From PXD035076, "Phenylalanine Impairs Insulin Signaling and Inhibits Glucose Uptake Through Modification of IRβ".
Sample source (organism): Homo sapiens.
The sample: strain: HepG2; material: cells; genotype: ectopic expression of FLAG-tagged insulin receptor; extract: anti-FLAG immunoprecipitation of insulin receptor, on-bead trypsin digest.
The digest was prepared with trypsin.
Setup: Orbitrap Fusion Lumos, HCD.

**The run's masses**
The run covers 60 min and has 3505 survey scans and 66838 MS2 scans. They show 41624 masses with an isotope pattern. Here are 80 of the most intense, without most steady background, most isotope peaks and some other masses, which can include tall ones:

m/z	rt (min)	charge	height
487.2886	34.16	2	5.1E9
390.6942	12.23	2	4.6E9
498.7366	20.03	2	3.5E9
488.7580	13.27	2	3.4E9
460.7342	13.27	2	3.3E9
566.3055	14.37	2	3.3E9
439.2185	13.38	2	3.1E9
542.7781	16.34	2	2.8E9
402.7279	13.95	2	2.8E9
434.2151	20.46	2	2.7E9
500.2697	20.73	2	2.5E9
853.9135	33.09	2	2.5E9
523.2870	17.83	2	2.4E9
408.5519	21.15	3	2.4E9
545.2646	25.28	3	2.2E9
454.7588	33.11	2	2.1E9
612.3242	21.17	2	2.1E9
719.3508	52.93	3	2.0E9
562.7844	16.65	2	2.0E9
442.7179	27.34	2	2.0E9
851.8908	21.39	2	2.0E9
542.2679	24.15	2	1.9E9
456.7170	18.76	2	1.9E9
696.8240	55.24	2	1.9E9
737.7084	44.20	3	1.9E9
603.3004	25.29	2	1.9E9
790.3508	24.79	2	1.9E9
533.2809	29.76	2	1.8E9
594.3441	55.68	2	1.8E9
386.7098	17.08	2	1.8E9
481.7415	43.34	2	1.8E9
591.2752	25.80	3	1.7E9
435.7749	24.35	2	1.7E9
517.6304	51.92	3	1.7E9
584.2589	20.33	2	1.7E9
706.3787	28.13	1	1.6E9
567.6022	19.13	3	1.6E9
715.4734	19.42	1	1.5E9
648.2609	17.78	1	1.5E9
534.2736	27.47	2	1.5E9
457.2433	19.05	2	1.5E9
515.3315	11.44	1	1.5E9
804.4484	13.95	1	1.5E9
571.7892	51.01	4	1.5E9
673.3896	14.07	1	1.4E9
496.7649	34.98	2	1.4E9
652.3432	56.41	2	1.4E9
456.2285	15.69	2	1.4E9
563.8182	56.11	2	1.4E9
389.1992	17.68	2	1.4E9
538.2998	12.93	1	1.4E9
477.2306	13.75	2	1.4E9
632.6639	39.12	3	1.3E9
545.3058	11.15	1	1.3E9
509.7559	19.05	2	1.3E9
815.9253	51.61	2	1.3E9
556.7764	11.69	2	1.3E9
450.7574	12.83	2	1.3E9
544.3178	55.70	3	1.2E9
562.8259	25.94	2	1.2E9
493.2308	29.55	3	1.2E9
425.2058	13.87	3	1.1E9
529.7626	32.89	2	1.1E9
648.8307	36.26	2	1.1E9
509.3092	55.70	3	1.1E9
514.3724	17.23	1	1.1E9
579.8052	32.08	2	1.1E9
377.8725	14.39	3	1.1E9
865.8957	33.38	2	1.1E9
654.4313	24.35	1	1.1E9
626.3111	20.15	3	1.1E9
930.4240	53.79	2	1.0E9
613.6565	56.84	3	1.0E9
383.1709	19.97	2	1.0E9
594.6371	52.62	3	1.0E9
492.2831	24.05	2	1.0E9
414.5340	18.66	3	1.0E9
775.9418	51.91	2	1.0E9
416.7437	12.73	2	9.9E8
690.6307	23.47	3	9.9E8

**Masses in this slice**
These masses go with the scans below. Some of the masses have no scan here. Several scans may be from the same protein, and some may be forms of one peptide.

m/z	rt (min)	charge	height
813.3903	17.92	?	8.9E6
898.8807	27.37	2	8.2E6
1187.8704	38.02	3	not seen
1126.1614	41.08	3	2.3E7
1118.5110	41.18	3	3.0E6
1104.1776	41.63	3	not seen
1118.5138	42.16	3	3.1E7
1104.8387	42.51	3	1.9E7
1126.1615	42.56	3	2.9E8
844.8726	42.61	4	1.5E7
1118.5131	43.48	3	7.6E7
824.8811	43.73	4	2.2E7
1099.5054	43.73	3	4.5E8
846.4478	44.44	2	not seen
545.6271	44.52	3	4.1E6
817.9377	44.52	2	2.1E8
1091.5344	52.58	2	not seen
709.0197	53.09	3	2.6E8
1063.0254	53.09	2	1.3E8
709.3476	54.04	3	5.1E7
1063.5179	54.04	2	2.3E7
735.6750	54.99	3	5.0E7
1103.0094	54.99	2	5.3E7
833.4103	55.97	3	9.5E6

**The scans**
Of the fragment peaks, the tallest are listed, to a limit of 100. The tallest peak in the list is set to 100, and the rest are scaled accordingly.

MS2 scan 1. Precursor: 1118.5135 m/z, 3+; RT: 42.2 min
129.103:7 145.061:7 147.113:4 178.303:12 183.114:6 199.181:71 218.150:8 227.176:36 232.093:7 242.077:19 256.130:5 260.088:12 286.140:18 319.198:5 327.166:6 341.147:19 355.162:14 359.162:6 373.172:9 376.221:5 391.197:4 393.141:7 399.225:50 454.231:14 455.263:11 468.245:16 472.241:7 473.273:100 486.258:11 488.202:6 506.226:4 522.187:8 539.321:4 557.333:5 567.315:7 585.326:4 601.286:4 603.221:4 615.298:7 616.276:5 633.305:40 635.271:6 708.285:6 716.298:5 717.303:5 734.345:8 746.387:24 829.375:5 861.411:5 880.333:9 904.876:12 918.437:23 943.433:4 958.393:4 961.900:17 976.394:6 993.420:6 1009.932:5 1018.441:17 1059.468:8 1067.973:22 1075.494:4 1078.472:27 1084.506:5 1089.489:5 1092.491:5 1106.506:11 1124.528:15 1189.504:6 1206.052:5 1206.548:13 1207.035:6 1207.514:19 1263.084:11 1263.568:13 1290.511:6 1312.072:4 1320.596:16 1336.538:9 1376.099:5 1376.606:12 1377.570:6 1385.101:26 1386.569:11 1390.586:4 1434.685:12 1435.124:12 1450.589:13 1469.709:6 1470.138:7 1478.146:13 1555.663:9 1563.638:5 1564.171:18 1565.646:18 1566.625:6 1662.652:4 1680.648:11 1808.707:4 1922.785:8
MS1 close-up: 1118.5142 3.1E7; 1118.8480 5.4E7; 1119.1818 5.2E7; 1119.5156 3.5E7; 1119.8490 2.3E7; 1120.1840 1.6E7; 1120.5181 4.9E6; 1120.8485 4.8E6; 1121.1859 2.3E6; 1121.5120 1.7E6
Likeliest peptide: ILD[Carbamidomethyl]SVEDNYIVLNKDDNEEC[Carbamidomethyl]GDIC[Carbamidomethyl]PGTAK
Match confidence: good
Source protein: Insulin receptor (INSR, P06213)
Marked peaks:
147.11 → y1
218.15 → y2
319.20 → y3
376.22 → y4
473.27 → y5
633.31 → y6
746.39 → y7
861.41 → y8
918.44 → y9
1078.47 → y10
1207.51 → y11
1336.54 → y12
1450.59 → y13
1565.65 → y14
1680.65 → y15
904.88 → y16²⁺
1922.79 → y17
961.90 → y17²⁺
1018.44 → y18²⁺
1067.97 → y19²⁺
1124.53 → y20²⁺
1206.05 → y21²⁺
1263.08 → y22²⁺
1320.60 → y23²⁺
1385.10 → y24²⁺
1478.15 → y26²⁺
1564.17 → y27²⁺
227.18 → b2
399.23 → b3
486.26 → b4
585.33 → b5
943.43 → b8
1106.51 → b9
129.10 → y1-H2O
455.26 → y5-H2O
615.30 → y6-H2O
616.28 → y6-NH3
1189.50 → y11-H2O
1662.65 → y15-H2O
1009.93 → y18-NH3²⁺
1059.47 → y19-NH3²⁺
1312.07 → y23-NH3²⁺
1376.10 → y24-H2O²⁺
1376.61 → y24-NH3²⁺
1555.66 → y27-NH3²⁺
468.25 → b4-H2O
567.32 → b5-H2O
1089.49 → b9-NH3
199.18 → a2
557.33 → a5
232.09 → internal D[Carbamidomethyl]S-CO
242.08 → internal D[Carbamidomethyl]S-H2O
256.13 → internal PGT
260.09 → internal D[Carbamidomethyl]S
286.14 → internal LD[Carbamidomethyl]
327.17 → internal PGTA
355.16 → internal LD[Carbamidomethyl]S-H2O
373.17 → internal LD[Carbamidomethyl]S
391.20 → internal NYI
393.14 → internal DNY
472.24 → internal LD[Carbamidomethyl]SV
488.20 → internal D[Carbamidomethyl]SVE
506.23 → internal DNYI
522.19 → internal EDNY
1206.55 → y21²⁺+i

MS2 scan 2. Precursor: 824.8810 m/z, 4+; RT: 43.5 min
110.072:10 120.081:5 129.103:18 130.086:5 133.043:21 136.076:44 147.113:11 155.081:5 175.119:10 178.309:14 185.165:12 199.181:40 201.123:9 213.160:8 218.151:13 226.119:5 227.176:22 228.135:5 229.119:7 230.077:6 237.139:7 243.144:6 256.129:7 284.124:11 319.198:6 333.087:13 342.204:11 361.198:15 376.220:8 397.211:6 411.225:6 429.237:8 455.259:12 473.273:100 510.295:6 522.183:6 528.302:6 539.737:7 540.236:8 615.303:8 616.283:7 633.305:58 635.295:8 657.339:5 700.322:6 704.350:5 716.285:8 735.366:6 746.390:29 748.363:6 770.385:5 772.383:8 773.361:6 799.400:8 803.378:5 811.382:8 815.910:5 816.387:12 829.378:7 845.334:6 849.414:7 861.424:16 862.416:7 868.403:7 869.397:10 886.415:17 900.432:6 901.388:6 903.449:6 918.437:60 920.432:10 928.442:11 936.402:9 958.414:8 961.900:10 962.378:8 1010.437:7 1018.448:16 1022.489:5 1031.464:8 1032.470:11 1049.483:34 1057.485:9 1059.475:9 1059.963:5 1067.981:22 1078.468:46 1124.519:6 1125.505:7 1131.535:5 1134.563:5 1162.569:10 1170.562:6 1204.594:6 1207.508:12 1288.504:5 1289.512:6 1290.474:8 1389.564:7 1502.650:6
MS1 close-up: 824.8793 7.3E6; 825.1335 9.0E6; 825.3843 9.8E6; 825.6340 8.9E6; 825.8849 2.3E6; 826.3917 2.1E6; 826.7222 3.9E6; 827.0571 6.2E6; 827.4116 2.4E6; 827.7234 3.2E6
Relative to scan 1, the neutral mass is about 57.02 Da lighter. Shared peaks include that scan's y8, y9, y10, y11, y17²⁺, y18²⁺, y19²⁺ and y20²⁺. Shifted by that mass: scan 1's b3 to 342.20, b4 to 429.24, b5 to 528.30, b8 to 886.42, b9 to 1049.48.
Likeliest peptide: ILDSVEDNYIVLNKDDNEEC[Carbamidomethyl]GDIC[Carbamidomethyl]PGTAK
Match confidence: firm
Source protein: Insulin receptor (INSR, P06213)
Marked peaks:
147.11 → y1
218.15 → y2
319.20 → y3
376.22 → y4
473.27 → y5
237.14 → y5²⁺
633.31 → y6
746.39 → y7
861.42 → y8
918.44 → y9
1078.47 → y10
539.74 → y10²⁺
1207.51 → y11
961.90 → y17²⁺
1018.45 → y18²⁺
1067.98 → y19²⁺
1124.52 → y20²⁺
227.18 → b2
342.20 → b3
429.24 → b4
528.30 → b5
886.42 → b8
1049.48 → b9
1162.57 → b10
129.10 → y1-H2O
130.09 → y1-NH3
201.12 → y2-NH3
455.26 → y5-H2O
228.14 → y5-H2O²⁺
616.28 → y6-NH3
900.43 → y9-H2O
411.23 → b4-H2O
510.30 → b5-H2O
868.40 → b8-H2O
869.40 → b8-NH3
1031.46 → b9-H2O
199.18 → a2
155.08 → internal PG
185.17 → internal IV-CO
213.16 → internal IV
229.12 → internal LD
230.08 → internal DN
243.14 → internal NK
256.13 → internal PGT
333.09 → internal C[Carbamidomethyl]GD
522.18 → internal EDNY
133.04 → imm(C(cam))
136.08 → imm(Y)
540.24 → y10²⁺+i

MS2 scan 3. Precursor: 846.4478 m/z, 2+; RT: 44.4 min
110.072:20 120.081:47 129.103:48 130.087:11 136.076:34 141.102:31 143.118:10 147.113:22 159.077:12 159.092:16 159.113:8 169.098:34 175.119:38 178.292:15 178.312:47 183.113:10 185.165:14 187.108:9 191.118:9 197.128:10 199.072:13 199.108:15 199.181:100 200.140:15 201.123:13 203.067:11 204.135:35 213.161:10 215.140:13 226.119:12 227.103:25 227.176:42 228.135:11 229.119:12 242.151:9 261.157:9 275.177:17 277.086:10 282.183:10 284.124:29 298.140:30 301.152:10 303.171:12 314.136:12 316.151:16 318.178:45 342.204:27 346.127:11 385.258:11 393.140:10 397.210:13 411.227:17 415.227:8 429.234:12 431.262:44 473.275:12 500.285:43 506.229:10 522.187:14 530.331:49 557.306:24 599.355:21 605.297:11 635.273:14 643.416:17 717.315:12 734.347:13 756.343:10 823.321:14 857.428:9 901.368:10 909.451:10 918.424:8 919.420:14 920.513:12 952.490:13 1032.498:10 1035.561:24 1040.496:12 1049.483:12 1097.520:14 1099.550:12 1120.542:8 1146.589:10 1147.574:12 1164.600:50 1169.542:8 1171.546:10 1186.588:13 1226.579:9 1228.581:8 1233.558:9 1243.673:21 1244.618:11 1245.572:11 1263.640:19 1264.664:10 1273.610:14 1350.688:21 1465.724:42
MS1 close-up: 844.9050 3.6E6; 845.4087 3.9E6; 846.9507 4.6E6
Likeliest peptide: no peptide assigned

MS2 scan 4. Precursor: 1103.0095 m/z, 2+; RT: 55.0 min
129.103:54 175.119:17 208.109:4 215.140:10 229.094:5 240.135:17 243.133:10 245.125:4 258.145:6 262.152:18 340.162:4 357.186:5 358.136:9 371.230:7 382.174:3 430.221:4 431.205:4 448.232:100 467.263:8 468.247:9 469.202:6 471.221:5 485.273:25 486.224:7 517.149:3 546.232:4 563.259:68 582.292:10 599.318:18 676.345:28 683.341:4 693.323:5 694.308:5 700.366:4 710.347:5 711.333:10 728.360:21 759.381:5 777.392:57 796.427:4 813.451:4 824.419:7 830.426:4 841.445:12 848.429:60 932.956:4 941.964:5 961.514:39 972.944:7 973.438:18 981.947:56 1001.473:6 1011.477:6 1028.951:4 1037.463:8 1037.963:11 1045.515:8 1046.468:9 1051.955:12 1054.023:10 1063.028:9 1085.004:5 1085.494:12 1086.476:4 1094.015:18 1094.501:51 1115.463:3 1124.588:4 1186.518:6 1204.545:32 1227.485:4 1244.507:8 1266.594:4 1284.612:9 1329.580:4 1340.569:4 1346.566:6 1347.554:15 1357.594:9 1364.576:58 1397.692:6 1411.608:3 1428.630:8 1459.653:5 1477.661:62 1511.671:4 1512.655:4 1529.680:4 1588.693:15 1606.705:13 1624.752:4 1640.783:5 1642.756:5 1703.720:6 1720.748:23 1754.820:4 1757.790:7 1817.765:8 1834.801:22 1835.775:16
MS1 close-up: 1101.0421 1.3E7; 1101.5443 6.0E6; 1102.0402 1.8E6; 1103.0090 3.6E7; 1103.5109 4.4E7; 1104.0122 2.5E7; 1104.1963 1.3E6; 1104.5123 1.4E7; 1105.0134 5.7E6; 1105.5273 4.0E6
Likeliest peptide: IEKNNELC[Carbamidomethyl]Y[Phospho]LATIDWSR
Match confidence: firm
Source protein: Insulin receptor (INSR, P06213)
Marked peaks:
175.12 → y1
262.15 → y2
448.23 → y3
563.26 → y4
676.35 → y5
777.39 → y6
848.43 → y7
961.51 → y8
1204.55 → y9
1364.58 → y10
1477.66 → y11
1606.71 → y12
1720.75 → y13
1834.80 → y14
981.95 → y15²⁺
1046.47 → y16²⁺
243.13 → b2
371.23 → b3
485.27 → b4
599.32 → b5
728.36 → b6
841.45 → b7
1001.47 → b8
1244.51 → b9
1357.59 → b10
1428.63 → b11
1529.68 → b12
1642.76 → b13
1757.79 → b14
245.13 → y2-NH3
430.22 → y3-H2O
431.21 → y3-NH3
546.23 → y4-NH3
759.38 → y6-H2O
830.43 → y7-H2O
1346.57 → y10-H2O
1347.55 → y10-NH3
1459.65 → y11-H2O
1588.69 → y12-H2O
1703.72 → y13-NH3
1817.77 → y14-NH3
972.94 → y15-H2O²⁺
973.44 → y15-NH3²⁺
1037.46 → y16-H2O²⁺
1037.96 → y16-NH3²⁺
467.26 → b4-H2O
468.25 → b4-NH3
582.29 → b5-NH3
710.35 → b6-H2O
711.33 → b6-NH3
824.42 → b7-NH3
1227.49 → b9-NH3
1340.57 → b10-NH3
1411.61 → b11-NH3
1511.67 → b12-H2O
1512.66 → b12-NH3
1624.75 → b13-H2O
215.14 → a2
700.37 → a6
813.45 → a7
1054.02 → prec-H3PO4²⁺
1094.02 → prec-H2O²⁺
1094.50 → prec-NH3²⁺
229.09 → internal NN
240.14 → internal EK-H2O
258.15 → internal EK
357.19 → internal KNN
358.14 → internal NNE
471.22 → internal NNEL

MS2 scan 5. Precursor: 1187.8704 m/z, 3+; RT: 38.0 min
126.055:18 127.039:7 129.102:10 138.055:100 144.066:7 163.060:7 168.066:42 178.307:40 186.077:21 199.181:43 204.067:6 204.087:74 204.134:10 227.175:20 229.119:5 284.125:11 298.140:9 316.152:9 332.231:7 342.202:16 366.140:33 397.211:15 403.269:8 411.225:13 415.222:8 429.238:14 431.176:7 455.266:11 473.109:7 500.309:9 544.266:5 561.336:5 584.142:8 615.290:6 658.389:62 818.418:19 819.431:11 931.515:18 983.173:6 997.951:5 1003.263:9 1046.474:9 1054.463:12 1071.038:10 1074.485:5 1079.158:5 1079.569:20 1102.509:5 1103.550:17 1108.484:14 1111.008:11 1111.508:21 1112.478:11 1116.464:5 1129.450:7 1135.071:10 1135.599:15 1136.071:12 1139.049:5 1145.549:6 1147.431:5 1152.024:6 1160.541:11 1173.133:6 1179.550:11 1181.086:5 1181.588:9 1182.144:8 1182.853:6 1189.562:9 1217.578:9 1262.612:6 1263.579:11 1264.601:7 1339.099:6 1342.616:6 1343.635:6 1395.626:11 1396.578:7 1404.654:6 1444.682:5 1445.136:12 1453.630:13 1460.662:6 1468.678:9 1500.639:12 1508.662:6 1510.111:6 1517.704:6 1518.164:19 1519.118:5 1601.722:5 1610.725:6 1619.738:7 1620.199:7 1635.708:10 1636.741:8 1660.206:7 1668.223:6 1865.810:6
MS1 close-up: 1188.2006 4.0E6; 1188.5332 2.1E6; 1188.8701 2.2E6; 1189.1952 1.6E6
Relative to scan 2, this peptide measures about 265.09 Da heavier. Recurring here: scan 2's b2, b3 and b4.
Likeliest peptide: ILDSVEDNY[Phospho]IVLNKDDNEEC[Carbamidomethyl]GDIC[Carbamidomethyl]PGTAKGK
Match confidence: good
Source protein: Insulin receptor (INSR, P06213)
Marked peaks:
204.13 → y2
332.23 → y3
403.27 → y4
561.34 → y6
658.39 → y7
818.42 → y8
931.52 → y9
1103.55 → y11
1263.58 → y12
1635.71 → y15
1054.46 → y19²⁺
1111.01 → y20²⁺
1160.54 → y21²⁺
1395.63 → y24²⁺
1610.73 → y28²⁺
1668.22 → y29²⁺
1112.48 → y29³⁺
227.18 → b2
342.20 → b3
429.24 → b4
1129.45 → b9
129.10 → y1-H2O
1152.02 → y21-NH3²⁺
1508.66 → y26-H2O²⁺
411.23 → b4-H2O
199.18 → a2
298.14 → internal LDS-H2O
316.15 → internal LDS
415.22 → internal LDSV
431.18 → internal DSVE
455.27 → internal PGTAK
473.11 → internal DNY[Phospho]
1111.51 → y20²⁺+i

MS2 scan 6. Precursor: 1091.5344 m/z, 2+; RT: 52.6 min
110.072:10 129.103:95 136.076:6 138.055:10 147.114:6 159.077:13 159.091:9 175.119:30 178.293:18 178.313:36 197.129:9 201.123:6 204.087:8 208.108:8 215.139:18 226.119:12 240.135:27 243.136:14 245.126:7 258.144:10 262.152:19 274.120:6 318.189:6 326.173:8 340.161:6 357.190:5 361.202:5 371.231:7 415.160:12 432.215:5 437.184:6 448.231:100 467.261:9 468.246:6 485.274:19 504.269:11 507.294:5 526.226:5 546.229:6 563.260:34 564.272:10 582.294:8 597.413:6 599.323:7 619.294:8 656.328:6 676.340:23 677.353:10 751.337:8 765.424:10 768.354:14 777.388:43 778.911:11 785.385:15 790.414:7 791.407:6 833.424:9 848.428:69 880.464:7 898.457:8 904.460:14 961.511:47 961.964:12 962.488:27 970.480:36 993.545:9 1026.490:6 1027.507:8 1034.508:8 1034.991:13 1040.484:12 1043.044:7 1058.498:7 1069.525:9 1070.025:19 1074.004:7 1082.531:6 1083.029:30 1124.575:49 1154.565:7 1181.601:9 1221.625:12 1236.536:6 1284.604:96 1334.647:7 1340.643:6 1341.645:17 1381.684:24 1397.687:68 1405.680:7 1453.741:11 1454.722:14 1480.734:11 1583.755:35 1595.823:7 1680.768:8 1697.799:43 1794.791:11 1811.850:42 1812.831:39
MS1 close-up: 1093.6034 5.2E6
Compared with scan 4, this peptide measures about 22.95 Da lighter. The peaks in common include scan 4's y1, y2, y3, y4, y5, y6, y7 and y8. Moved by the same mass: that scan's b10 to 1334.65, b11 to 1405.68, y12 to 1583.76, y13 to 1697.80, y14 to 1811.85.
Likeliest peptide: IEKNNE[Carbamidomethyl]LC[Carbamidomethyl]YLATIDWSR
Match confidence: good
Source protein: Insulin receptor (INSR, P06213)
Marked peaks:
175.12 → y1
262.15 → y2
448.23 → y3
563.26 → y4
676.34 → y5
777.39 → y6
848.43 → y7
961.51 → y8
1124.58 → y9
1284.60 → y10
1397.69 → y11
1583.76 → y12
1697.80 → y13
1811.85 → y14
970.48 → y15²⁺
1034.99 → y16²⁺
243.14 → b2
371.23 → b3
485.27 → b4
599.32 → b5
785.39 → b6
898.46 → b7
1058.50 → b8
1334.65 → b10
1405.68 → b11
245.13 → y2-NH3
546.23 → y4-NH3
1680.77 → y13-NH3
1794.79 → y14-NH3
961.96 → y15-NH3²⁺
1026.49 → y16-NH3²⁺
467.26 → b4-H2O
468.25 → b4-NH3
582.29 → b5-NH3
768.35 → b6-NH3
880.46 → b7-H2O
1040.48 → b8-H2O
215.14 → a2
1082.53 → prec-H2O²⁺
1083.03 → prec-NH3²⁺
240.14 → internal EK-H2O
258.14 → internal EK
274.12 → internal WS
357.19 → internal KNN
415.16 → internal NNE[Carbamidomethyl]
437.18 → internal LC[Carbamidomethyl]Y
136.08 → imm(Y)
159.09 → imm(W)

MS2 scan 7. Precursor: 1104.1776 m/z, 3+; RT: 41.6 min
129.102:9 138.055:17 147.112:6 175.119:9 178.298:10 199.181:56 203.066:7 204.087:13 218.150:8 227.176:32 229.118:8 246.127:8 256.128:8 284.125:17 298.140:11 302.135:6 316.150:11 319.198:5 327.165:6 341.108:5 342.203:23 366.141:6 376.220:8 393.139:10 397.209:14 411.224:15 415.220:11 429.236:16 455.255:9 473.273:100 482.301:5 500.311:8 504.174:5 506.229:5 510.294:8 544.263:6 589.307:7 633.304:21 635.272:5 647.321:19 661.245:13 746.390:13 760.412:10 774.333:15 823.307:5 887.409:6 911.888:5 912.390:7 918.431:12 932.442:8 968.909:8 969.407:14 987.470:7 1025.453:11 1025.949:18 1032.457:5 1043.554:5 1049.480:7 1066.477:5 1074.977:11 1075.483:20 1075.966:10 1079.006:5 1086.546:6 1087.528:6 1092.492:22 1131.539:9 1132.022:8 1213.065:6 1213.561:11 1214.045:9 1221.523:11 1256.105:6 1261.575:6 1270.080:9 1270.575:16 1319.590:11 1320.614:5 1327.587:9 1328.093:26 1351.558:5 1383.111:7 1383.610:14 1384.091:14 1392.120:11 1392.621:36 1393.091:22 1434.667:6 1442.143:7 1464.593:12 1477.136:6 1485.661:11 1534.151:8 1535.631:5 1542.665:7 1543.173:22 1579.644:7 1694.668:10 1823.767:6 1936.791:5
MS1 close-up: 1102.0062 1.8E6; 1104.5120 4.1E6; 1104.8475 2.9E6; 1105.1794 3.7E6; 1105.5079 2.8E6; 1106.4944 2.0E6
Likeliest peptide: not identified

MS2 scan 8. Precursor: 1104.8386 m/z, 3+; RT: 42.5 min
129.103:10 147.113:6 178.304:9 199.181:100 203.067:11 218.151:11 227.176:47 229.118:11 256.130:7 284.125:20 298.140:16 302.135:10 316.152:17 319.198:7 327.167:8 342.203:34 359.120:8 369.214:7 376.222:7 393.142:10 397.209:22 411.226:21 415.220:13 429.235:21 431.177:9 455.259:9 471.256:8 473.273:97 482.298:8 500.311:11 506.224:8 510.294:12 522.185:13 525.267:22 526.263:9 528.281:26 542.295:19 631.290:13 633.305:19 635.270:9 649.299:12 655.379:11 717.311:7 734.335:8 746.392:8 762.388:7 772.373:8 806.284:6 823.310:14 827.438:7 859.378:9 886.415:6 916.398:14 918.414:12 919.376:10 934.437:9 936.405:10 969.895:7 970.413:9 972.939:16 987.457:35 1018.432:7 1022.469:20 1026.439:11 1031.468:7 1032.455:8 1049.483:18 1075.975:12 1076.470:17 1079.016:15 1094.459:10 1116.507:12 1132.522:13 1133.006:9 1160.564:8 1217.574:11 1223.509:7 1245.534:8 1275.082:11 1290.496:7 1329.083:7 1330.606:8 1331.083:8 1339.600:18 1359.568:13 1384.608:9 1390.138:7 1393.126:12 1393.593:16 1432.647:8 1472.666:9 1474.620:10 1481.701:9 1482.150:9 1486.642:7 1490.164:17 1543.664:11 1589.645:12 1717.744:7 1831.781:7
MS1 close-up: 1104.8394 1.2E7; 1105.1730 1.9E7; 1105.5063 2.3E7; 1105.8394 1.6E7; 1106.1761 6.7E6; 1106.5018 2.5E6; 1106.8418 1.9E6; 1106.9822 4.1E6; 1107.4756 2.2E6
Likeliest peptide: unknown

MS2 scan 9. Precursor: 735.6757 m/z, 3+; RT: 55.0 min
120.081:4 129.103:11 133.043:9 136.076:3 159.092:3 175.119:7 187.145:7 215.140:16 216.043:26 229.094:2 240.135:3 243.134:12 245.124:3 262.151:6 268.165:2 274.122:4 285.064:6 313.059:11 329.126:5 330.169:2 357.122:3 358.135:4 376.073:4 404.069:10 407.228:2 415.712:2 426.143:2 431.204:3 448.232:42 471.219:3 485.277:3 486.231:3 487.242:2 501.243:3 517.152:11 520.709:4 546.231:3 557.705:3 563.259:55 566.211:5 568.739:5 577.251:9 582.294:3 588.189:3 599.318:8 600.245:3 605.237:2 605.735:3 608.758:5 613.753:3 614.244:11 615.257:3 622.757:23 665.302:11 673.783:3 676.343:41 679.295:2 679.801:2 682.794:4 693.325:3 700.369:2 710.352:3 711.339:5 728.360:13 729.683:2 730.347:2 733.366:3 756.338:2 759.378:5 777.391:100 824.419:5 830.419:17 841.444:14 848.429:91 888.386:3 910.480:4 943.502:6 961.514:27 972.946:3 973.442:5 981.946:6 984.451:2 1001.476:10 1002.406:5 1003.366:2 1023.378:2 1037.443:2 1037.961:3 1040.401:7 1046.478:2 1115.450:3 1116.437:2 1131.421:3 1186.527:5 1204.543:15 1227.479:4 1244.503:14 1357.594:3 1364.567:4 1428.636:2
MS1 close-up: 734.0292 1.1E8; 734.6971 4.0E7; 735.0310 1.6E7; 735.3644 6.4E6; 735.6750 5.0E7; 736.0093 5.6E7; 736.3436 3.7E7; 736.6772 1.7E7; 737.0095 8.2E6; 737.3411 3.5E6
Same neutral mass as scan 4, at another charge and at about the same time. The peaks in common include scan 4's y4, y5, y6, y7, y8, y9, y10 and y15²⁺.
Likeliest peptide: IEKNNELC[Carbamidomethyl]Y[Phospho]LATIDWSR
Match confidence: firm
Source protein: Insulin receptor (INSR, P06213)
Marked peaks:
175.12 → y1
262.15 → y2
448.23 → y3
563.26 → y4
676.34 → y5
777.39 → y6
848.43 → y7
961.51 → y8
1204.54 → y9
1364.57 → y10
682.79 → y10²⁺
981.95 → y15²⁺
243.13 → b2
485.28 → b4
599.32 → b5
728.36 → b6
841.44 → b7
1001.48 → b8
501.24 → b8²⁺
1244.50 → b9
622.76 → b9²⁺
1357.59 → b10
679.30 → b10²⁺
1428.64 → b11
245.12 → y2-NH3
431.20 → y3-NH3
546.23 → y4-NH3
759.38 → y6-H2O
830.42 → y7-H2O
415.71 → y7-H2O²⁺
943.50 → y8-H2O
1186.53 → y9-H2O
673.78 → y10-H2O²⁺
972.95 → y15-H2O²⁺
973.44 → y15-NH3²⁺
1037.96 → y16-NH3²⁺
582.29 → b5-NH3
710.35 → b6-H2O
711.34 → b6-NH3
824.42 → b7-NH3
984.45 → b8-NH3
1227.48 → b9-NH3
613.75 → b9-H2O²⁺
614.24 → b9-NH3²⁺
756.34 → b12-H2O²⁺
215.14 → a2
700.37 → a6
229.09 → internal NN
274.12 → internal LC[Carbamidomethyl]
329.13 → internal Y[Phospho]L-CO
330.17 → internal TID
357.12 → internal Y[Phospho]L
358.14 → internal NNE
376.07 → internal C[Carbamidomethyl]Y[Phospho]-CO
404.07 → internal C[Carbamidomethyl]Y[Phospho]
471.22 → internal NNEL
486.23 → internal EKNN
517.15 → internal LC[Carbamidomethyl]Y[Phospho]
588.19 → internal C[Carbamidomethyl]Y[Phospho]LA
133.04 → imm(C(cam))
136.08 → imm(Y)
159.09 → imm(W)
216.04 → imm(Y(ph))
679.80 → b10²⁺+i

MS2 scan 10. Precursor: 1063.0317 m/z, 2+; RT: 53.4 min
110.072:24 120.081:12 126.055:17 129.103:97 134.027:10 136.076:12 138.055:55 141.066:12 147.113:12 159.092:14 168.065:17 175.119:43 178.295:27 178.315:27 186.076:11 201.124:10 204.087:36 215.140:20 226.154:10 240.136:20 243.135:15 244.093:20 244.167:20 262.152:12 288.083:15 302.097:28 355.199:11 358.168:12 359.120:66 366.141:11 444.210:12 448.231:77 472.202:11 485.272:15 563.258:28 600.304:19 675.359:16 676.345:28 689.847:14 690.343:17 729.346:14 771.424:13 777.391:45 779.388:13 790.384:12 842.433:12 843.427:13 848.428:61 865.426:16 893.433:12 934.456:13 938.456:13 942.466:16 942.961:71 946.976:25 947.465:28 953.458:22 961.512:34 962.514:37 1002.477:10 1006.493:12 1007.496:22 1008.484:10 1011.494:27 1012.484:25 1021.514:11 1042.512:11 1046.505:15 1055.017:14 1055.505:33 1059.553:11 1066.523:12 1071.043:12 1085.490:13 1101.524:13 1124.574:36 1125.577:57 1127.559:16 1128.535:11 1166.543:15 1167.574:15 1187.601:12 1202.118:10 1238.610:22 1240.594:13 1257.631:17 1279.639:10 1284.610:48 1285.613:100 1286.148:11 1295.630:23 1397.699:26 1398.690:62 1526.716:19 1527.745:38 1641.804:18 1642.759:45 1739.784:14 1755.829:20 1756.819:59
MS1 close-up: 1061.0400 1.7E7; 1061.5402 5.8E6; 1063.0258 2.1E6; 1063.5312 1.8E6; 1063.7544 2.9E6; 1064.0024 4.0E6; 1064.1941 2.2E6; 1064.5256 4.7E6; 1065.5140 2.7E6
Relative to scan 6, this peptide measures about 57.01 Da lighter. Shared peaks include scan 6's y4, y5, y6, y7, y8, y9, y10 and y11. Shifted by that mass, divided by the ion's charge: scan 6's y12 to 1526.72, y16²⁺ to 1006.49.
Likeliest peptide: IEKNNELC[Carbamidomethyl]YLATIDWSR
Match confidence: good
Source protein: Insulin receptor (INSR, P06213)
Marked peaks:
175.12 → y1
262.15 → y2
448.23 → y3
563.26 → y4
676.35 → y5
777.39 → y6
848.43 → y7
961.51 → y8
1124.57 → y9
1284.61 → y10
1397.70 → y11
1526.72 → y12
1006.49 → y16²⁺
243.14 → b2
485.27 → b4
690.34 → y11-H2O²⁺
215.14 → a2
136.08 → imm(Y)
159.09 → imm(W)
962.51 → y8+i

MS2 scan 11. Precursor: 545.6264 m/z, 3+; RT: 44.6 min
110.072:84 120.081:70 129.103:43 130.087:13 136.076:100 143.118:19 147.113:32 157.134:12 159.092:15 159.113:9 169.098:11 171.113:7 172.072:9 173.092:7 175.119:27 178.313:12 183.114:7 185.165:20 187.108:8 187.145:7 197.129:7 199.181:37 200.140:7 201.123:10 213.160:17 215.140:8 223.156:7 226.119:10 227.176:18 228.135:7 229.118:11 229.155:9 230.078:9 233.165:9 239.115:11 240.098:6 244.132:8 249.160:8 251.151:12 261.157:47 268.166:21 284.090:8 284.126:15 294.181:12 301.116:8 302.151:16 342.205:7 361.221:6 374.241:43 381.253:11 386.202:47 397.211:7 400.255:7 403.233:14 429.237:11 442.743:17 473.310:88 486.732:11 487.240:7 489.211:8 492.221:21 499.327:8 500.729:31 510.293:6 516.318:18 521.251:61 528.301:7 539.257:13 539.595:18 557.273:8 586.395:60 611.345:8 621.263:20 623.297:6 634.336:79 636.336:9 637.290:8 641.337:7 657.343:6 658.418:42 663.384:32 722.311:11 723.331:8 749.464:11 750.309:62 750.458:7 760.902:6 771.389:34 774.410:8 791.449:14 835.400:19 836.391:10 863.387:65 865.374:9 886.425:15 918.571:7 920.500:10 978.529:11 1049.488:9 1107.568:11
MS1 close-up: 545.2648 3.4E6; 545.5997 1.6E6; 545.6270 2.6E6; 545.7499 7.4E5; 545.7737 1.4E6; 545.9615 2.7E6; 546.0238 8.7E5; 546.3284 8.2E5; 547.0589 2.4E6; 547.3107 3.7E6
Against scan 2, the neutral mass is about 1661.64 Da lighter. Recurring here: scan 2's b2, b3, b4, b5, b8, b9 and y1.
Likeliest peptide: ILDSVEDNYIVLNK
Match confidence: firm
Source protein: Insulin receptor (INSR, P06213)
Marked peaks:
147.11 → y1
261.16 → y2
374.24 → y3
473.31 → y4
586.40 → y5
749.46 → y6
978.53 → y8
1107.57 → y9
227.18 → b2
342.21 → b3
429.24 → b4
528.30 → b5
657.34 → b6
886.43 → b8
1049.49 → b9
129.10 → y1-H2O
130.09 → y1-NH3
244.13 → y2-NH3
510.29 → b5-H2O
199.18 → a2
136.08 → imm(Y)
Likely interfering peptide: RYGDEELHLC[Carbamidomethyl]VSR (3+, m/z 545.27): y1 175.12, y3 361.22, b4 492.22, y4 521.25, b5 621.26, y5 634.34, b6 750.31, b7 863.39

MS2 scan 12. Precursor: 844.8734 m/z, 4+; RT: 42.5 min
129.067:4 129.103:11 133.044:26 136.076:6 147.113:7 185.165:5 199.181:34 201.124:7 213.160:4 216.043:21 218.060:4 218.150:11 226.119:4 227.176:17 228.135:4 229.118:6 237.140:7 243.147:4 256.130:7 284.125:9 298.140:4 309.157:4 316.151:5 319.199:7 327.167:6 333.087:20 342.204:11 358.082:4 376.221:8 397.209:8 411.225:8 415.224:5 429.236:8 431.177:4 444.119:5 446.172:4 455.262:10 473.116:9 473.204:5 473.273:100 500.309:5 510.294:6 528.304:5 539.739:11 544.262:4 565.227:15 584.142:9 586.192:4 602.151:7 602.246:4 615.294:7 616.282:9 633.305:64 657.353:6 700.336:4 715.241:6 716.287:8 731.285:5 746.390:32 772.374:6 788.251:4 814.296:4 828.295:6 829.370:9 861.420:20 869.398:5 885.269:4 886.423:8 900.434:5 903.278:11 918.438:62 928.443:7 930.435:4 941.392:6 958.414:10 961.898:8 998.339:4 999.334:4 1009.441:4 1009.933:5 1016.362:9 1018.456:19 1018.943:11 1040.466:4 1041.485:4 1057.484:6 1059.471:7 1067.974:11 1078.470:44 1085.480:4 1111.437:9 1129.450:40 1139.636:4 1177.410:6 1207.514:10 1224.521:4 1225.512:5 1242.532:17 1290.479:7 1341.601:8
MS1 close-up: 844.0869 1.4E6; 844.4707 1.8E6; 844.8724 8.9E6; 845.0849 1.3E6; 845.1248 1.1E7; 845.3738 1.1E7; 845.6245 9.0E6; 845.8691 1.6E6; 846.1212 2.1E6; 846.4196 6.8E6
Relative to scan 1, the neutral mass is about 22.95 Da heavier. The peaks in common include scan 1's y6, y7, y8, y9, y10, y11, y17²⁺ and y19²⁺. Moved by the same mass: that scan's b9 to 1129.45.
Likeliest peptide: ILDSVEDNY[Phospho]IVLNKDDNEEC[Carbamidomethyl]GDIC[Carbamidomethyl]PGTAK
Match confidence: firm
Source protein: Insulin receptor (INSR, P06213)
Marked peaks:
147.11 → y1
218.15 → y2
319.20 → y3
376.22 → y4
473.27 → y5
237.14 → y5²⁺
633.31 → y6
746.39 → y7
861.42 → y8
918.44 → y9
1078.47 → y10
539.74 → y10²⁺
1207.51 → y11
961.90 → y17²⁺
1067.97 → y19²⁺
227.18 → b2
342.20 → b3
429.24 → b4
528.30 → b5
657.35 → b6
772.37 → b7
886.42 → b8
1129.45 → b9
1242.53 → b10
1341.60 → b11
1085.48 → b18²⁺
129.10 → y1-H2O
201.12 → y2-NH3
455.26 → y5-H2O
228.14 → y5-H2O²⁺
615.29 → y6-H2O
616.28 → y6-NH3
900.43 → y9-H2O
1009.44 → y18-H2O²⁺
1009.93 → y18-NH3²⁺
1059.47 → y19-NH3²⁺
411.23 → b4-H2O
510.29 → b5-H2O
869.40 → b8-NH3
1111.44 → b9-H2O
1224.52 → b10-H2O
1225.51 → b10-NH3
199.18 → a2
500.31 → a5
185.17 → internal IV-CO
213.16 → internal IV
218.06 → internal C[Carbamidomethyl]G
229.12 → internal LD
243.15 → internal NK
256.13 → internal PGT
298.14 → internal LDS-H2O
316.15 → internal LDS
327.17 → internal PGTA
333.09 → internal C[Carbamidomethyl]GD
358.08 → internal NY[Phospho]
415.22 → internal LDSV
431.18 → internal DSVE
446.17 → internal C[Carbamidomethyl]GDI
473.20 → internal NKDD
586.19 → internal DNY[Phospho]I
602.15 → internal EDNY[Phospho]
133.04 → imm(C(cam))
136.08 → imm(Y)
216.04 → imm(Y(ph))

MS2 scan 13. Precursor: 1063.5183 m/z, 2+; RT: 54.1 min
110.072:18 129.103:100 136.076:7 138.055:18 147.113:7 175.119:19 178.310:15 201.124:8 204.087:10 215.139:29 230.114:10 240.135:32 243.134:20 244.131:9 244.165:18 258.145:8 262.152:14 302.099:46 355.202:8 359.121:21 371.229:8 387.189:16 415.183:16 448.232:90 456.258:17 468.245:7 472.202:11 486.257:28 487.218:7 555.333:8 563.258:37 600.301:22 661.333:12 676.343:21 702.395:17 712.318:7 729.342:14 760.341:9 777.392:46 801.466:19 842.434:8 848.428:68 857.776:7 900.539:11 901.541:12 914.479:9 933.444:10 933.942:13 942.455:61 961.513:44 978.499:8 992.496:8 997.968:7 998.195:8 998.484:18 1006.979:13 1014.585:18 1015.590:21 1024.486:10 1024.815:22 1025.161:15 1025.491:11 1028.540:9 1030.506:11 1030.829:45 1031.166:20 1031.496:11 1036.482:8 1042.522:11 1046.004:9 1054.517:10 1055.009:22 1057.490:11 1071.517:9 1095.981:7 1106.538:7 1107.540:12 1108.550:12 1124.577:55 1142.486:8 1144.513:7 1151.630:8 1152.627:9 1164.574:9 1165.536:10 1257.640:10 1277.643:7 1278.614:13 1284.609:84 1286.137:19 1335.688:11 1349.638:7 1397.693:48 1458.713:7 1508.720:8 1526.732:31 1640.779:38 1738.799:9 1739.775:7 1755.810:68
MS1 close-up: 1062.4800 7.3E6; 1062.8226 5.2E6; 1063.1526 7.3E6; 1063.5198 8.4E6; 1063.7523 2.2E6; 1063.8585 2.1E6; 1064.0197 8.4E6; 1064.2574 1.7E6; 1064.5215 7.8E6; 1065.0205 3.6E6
Relative to scan 10, this peptide measures about 0.97 Da heavier. Recurring here: scan 10's y5, y6, y7, y8, y9, y10, y11 and y12. Moved by the same mass, divided by the ion's charge: scan 10's b4 to 486.26, y16²⁺ to 1006.98.
Likeliest peptide: IEKN[Deamidated]NELC[Carbamidomethyl]YLATIDWSR
Match confidence: firm
Source protein: Insulin receptor (INSR, P06213)
Marked peaks:
175.12 → y1
262.15 → y2
448.23 → y3
563.26 → y4
676.34 → y5
777.39 → y6
848.43 → y7
961.51 → y8
1124.58 → y9
1284.61 → y10
1397.69 → y11
1526.73 → y12
1640.78 → y13
1755.81 → y14
942.46 → y15²⁺
1006.98 → y16²⁺
243.13 → b2
371.23 → b3
486.26 → b4
600.30 → b5
729.34 → b6
842.43 → b7
1278.61 → b10
1349.64 → b11
1107.54 → y9-NH3
1508.72 → y12-H2O
933.44 → y15-H2O²⁺
933.94 → y15-NH3²⁺
997.97 → y16-H2O²⁺
468.25 → b4-H2O
712.32 → b6-NH3
215.14 → a2
1054.52 → prec-H2O²⁺
1055.01 → prec-NH3²⁺
240.14 → internal EK-H2O
244.13 → internal KN[Deamidated]
258.15 → internal EK
359.12 → internal N[Deamidated]NE
472.20 → internal N[Deamidated]NEL
487.22 → internal EKN[Deamidated]N
136.08 → imm(Y)
1108.55 → y9-NH3+i

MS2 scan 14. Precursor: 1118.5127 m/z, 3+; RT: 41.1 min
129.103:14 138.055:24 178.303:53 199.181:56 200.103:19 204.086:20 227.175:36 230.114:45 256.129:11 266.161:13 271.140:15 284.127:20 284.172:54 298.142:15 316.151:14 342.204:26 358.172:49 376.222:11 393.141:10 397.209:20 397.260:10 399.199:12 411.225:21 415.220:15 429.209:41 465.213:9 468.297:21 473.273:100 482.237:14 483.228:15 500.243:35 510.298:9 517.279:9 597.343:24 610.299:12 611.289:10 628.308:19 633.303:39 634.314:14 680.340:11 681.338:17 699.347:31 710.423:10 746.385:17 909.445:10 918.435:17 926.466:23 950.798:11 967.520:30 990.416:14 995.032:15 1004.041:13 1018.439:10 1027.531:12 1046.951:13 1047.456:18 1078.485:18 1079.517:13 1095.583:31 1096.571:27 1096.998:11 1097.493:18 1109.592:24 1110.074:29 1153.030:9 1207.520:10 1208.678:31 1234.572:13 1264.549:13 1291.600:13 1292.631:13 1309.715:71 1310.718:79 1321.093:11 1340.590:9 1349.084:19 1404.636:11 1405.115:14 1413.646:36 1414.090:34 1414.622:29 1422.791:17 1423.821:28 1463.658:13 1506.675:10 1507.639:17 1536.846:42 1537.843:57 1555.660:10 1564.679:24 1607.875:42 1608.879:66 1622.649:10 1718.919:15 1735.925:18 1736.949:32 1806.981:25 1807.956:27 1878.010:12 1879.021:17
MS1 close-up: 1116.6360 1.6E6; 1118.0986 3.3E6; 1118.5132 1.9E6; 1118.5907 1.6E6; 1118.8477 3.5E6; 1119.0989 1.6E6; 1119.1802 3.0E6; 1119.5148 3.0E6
Likeliest peptide: ILDSVEDNYIVLNKDDNE[Carbamidomethyl]EC[Carbamidomethyl]GDIC[Carbamidomethyl]PGTAK
Match confidence: speculative
Could also be: ILDSVEDNYIVLNKDDNEE[Carbamidomethyl]C[Carbamidomethyl]GDIC[Carbamidomethyl]PGTAK - speculative; ILDSVEDNYIVLNKDD[Carbamidomethyl]NEEC[Carbamidomethyl]GDIC[Carbamidomethyl]PGTAK - speculative
Too few site-determining ions to place the modification firmly.
Source protein: Insulin receptor (INSR, P06213), if the peptide is right
Marked peaks for the first candidate:
376.22 → y4
473.27 → y5
633.30 → y6
746.39 → y7
918.44 → y9
1078.49 → y10
1207.52 → y11
1507.64 → y13
1622.65 → y14
990.42 → y17²⁺
1046.95 → y18²⁺
1153.03 → y20²⁺
1234.57 → y21²⁺
1291.60 → y22²⁺
1349.08 → y23²⁺
1506.68 → y26²⁺
227.18 → b2
342.20 → b3
129.10 → y1-H2O
1340.59 → y23-NH3²⁺
1405.12 → y24-NH3²⁺
1555.66 → y27-NH3²⁺
411.23 → b4-H2O
510.30 → b5-H2O
199.18 → a2
230.11 → internal GTA
256.13 → internal PGT
298.14 → internal LDS-H2O
316.15 → internal LDS
358.17 → internal NKD
393.14 → internal DNY
415.22 → internal LDSV
1047.46 → y18²⁺+i

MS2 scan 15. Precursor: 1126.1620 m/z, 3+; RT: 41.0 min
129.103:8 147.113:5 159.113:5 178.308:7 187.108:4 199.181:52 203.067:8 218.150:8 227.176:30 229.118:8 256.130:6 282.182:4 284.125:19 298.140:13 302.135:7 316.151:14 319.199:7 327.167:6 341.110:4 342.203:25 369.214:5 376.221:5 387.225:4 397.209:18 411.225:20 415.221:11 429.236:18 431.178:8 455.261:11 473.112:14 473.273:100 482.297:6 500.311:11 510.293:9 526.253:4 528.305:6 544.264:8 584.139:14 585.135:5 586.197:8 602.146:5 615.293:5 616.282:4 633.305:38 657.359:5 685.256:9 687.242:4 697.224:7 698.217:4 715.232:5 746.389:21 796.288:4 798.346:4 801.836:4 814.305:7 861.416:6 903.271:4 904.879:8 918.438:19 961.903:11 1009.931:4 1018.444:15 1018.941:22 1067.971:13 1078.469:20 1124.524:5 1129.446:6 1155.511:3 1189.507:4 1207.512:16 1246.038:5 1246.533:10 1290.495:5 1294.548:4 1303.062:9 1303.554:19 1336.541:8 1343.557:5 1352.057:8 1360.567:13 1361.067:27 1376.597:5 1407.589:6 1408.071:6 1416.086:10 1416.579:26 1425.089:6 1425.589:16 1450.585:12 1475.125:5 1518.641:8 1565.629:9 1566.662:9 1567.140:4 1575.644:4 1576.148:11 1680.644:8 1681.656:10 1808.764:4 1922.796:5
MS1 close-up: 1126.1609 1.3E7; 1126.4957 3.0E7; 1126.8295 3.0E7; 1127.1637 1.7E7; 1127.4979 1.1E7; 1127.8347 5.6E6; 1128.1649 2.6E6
The same neutral mass as scan 12, in a different charge state. Shared peaks include that scan's y6, y7, y8, y9, y10, y11, y17²⁺ and y19²⁺.
Likeliest peptide: ILDSVEDNY[Phospho]IVLNKDDNEEC[Carbamidomethyl]GDIC[Carbamidomethyl]PGTAK
Match confidence: firm
Source protein: Insulin receptor (INSR, P06213)
Marked peaks:
147.11 → y1
218.15 → y2
319.20 → y3
376.22 → y4
473.27 → y5
633.31 → y6
746.39 → y7
861.42 → y8
918.44 → y9
1078.47 → y10
1207.51 → y11
1565.63 → y14
1680.64 → y15
1808.76 → y16
904.88 → y16²⁺
1922.80 → y17
961.90 → y17²⁺
1018.44 → y18²⁺
1067.97 → y19²⁺
1124.52 → y20²⁺
1246.04 → y21²⁺
1303.06 → y22²⁺
1360.57 → y23²⁺
1425.09 → y24²⁺
1575.64 → y27²⁺
227.18 → b2
342.20 → b3
429.24 → b4
528.31 → b5
1129.45 → b9
129.10 → y1-H2O
455.26 → y5-H2O
615.29 → y6-H2O
616.28 → y6-NH3
1189.51 → y11-H2O
1009.93 → y18-NH3²⁺
1294.55 → y22-NH3²⁺
1352.06 → y23-NH3²⁺
1416.09 → y24-H2O²⁺
1416.58 → y24-NH3²⁺
1566.66 → y27-H2O²⁺
1567.14 → y27-NH3²⁺
411.23 → b4-H2O
510.29 → b5-H2O
199.18 → a2
500.31 → a5
159.11 → internal SV-CO
187.11 → internal SV
203.07 → internal DS
229.12 → internal LD
256.13 → internal PGT
284.13 → internal DSV-H2O
298.14 → internal LDS-H2O
302.14 → internal DSV
316.15 → internal LDS
327.17 → internal PGTA
415.22 → internal LDSV
431.18 → internal DSVE
586.20 → internal DNY[Phospho]I
1018.94 → y18²⁺+i
1246.53 → y21²⁺+i
1303.55 → y22²⁺+i
1361.07 → y23²⁺+i
1425.59 → y24²⁺+i
1576.15 → y27²⁺+i
1681.66 → y15+i

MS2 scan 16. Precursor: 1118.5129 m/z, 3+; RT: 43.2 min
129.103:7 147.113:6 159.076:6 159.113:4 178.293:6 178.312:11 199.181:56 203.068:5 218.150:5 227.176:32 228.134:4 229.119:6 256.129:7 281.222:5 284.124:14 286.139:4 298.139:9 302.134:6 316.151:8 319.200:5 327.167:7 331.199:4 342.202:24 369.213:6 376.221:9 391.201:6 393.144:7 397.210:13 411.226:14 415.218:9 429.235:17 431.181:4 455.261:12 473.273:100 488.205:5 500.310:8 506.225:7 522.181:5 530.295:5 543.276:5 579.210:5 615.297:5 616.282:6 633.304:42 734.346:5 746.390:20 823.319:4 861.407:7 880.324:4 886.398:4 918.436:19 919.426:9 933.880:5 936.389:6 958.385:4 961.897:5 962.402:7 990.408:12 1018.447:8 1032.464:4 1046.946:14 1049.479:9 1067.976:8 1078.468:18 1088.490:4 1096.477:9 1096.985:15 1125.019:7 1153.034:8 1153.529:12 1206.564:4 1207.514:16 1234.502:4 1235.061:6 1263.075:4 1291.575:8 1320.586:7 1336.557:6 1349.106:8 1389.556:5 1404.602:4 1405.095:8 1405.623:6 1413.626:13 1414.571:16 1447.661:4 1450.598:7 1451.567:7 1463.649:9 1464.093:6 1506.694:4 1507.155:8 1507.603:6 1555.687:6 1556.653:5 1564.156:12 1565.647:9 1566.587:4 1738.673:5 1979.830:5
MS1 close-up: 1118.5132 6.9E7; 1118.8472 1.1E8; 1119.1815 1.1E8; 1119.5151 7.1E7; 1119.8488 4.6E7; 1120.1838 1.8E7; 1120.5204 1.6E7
Likeliest peptide: ILDSVEDNYIVLNKD[Carbamidomethyl]DNEEC[Carbamidomethyl]GDIC[Carbamidomethyl]PGTAK
Match confidence: speculative
Could also be: ILDSVEDNYIVLNKDD[Carbamidomethyl]NEEC[Carbamidomethyl]GDIC[Carbamidomethyl]PGTAK - speculative; ILDSVEDNYIVLNK[Carbamidomethyl]DDNEEC[Carbamidomethyl]GDIC[Carbamidomethyl]PGTAK - speculative
Too few site-determining ions to place the modification firmly.
Source protein: Insulin receptor (INSR, P06213), if the peptide is right
Marked peaks for the first candidate:
147.11 → y1
218.15 → y2
319.20 → y3
376.22 → y4
473.27 → y5
633.30 → y6
746.39 → y7
861.41 → y8
918.44 → y9
1078.47 → y10
1207.51 → y11
1336.56 → y12
1450.60 → y13
1565.65 → y14
1979.83 → y17
990.41 → y17²⁺
1046.95 → y18²⁺
1096.48 → y19²⁺
1153.03 → y20²⁺
1291.58 → y22²⁺
1349.11 → y23²⁺
1413.63 → y24²⁺
1564.16 → y27²⁺
227.18 → b2
342.20 → b3
429.24 → b4
1049.48 → b9
129.10 → y1-H2O
455.26 → y5-H2O
228.13 → y5-H2O²⁺
615.30 → y6-H2O
616.28 → y6-NH3
1404.60 → y24-H2O²⁺
1405.10 → y24-NH3²⁺
1555.69 → y27-NH3²⁺
411.23 → b4-H2O
1032.46 → b9-NH3
199.18 → a2
159.08 → internal GT
203.07 → internal DS
229.12 → internal LD
256.13 → internal PGT
284.12 → internal DSV-H2O
286.14 → internal GDI
298.14 → internal LDS-H2O
302.13 → internal DSV
316.15 → internal LDS
327.17 → internal PGTA
391.20 → internal NYI
393.14 → internal DNY
415.22 → internal LDSV
431.18 → internal DSVE
506.23 → internal DNYI
522.18 → internal EDNY
1096.99 → y19²⁺+i
1153.53 → y20²⁺+i

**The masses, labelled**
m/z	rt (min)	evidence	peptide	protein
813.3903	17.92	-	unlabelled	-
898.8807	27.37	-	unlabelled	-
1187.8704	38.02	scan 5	ILDSVEDNY[Phospho]IVLNKDDNEEC[Carbamidomethyl]GDIC[Carbamidomethyl]PGTAKGK	INSR
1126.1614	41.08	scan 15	ILDSVEDNY[Phospho]IVLNKDDNEEC[Carbamidomethyl]GDIC[Carbamidomethyl]PGTAK	INSR
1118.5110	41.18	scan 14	ILDSVEDNYIVLNKDDNE[Carbamidomethyl]EC[Carbamidomethyl]GDIC[Carbamidomethyl]PGTAK (only a guess)	INSR, if the peptide is right
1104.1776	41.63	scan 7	unlabelled	-
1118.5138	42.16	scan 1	ILD[Carbamidomethyl]SVEDNYIVLNKDDNEEC[Carbamidomethyl]GDIC[Carbamidomethyl]PGTAK	INSR
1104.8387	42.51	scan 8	unlabelled	-
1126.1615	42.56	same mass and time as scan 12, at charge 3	ILDSVEDNY[Phospho]IVLNKDDNEEC[Carbamidomethyl]GDIC[Carbamidomethyl]PGTAK	INSR
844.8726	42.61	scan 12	ILDSVEDNY[Phospho]IVLNKDDNEEC[Carbamidomethyl]GDIC[Carbamidomethyl]PGTAK	INSR
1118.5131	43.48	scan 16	ILDSVEDNYIVLNKD[Carbamidomethyl]DNEEC[Carbamidomethyl]GDIC[Carbamidomethyl]PGTAK (only a guess)	INSR, if the peptide is right
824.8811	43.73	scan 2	ILDSVEDNYIVLNKDDNEEC[Carbamidomethyl]GDIC[Carbamidomethyl]PGTAK	INSR
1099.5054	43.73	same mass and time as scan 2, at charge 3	ILDSVEDNYIVLNKDDNEEC[Carbamidomethyl]GDIC[Carbamidomethyl]PGTAK	INSR
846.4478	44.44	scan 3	unlabelled	-
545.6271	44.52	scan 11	ILDSVEDNYIVLNK	INSR
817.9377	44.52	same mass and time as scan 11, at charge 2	ILDSVEDNYIVLNK	INSR
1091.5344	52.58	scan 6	IEKNNE[Carbamidomethyl]LC[Carbamidomethyl]YLATIDWSR	INSR
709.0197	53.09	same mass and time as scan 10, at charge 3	IEKNNELC[Carbamidomethyl]YLATIDWSR	INSR
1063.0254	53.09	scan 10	IEKNNELC[Carbamidomethyl]YLATIDWSR	INSR
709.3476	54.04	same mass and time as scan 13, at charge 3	IEKN[Deamidated]NELC[Carbamidomethyl]YLATIDWSR	INSR
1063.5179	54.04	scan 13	IEKN[Deamidated]NELC[Carbamidomethyl]YLATIDWSR	INSR
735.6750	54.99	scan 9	IEKNNELC[Carbamidomethyl]Y[Phospho]LATIDWSR	INSR
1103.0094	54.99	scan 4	IEKNNELC[Carbamidomethyl]Y[Phospho]LATIDWSR	INSR
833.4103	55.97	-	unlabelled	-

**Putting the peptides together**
- Scans 1, 2, 4, 5, 6, 9, 10, 11, 12, 13 and 15: 4 peptides of Insulin receptor (INSR, P06213). These scans cover residues 146-193 of its 1382 residues. Scans 14 and 16 may belong here too.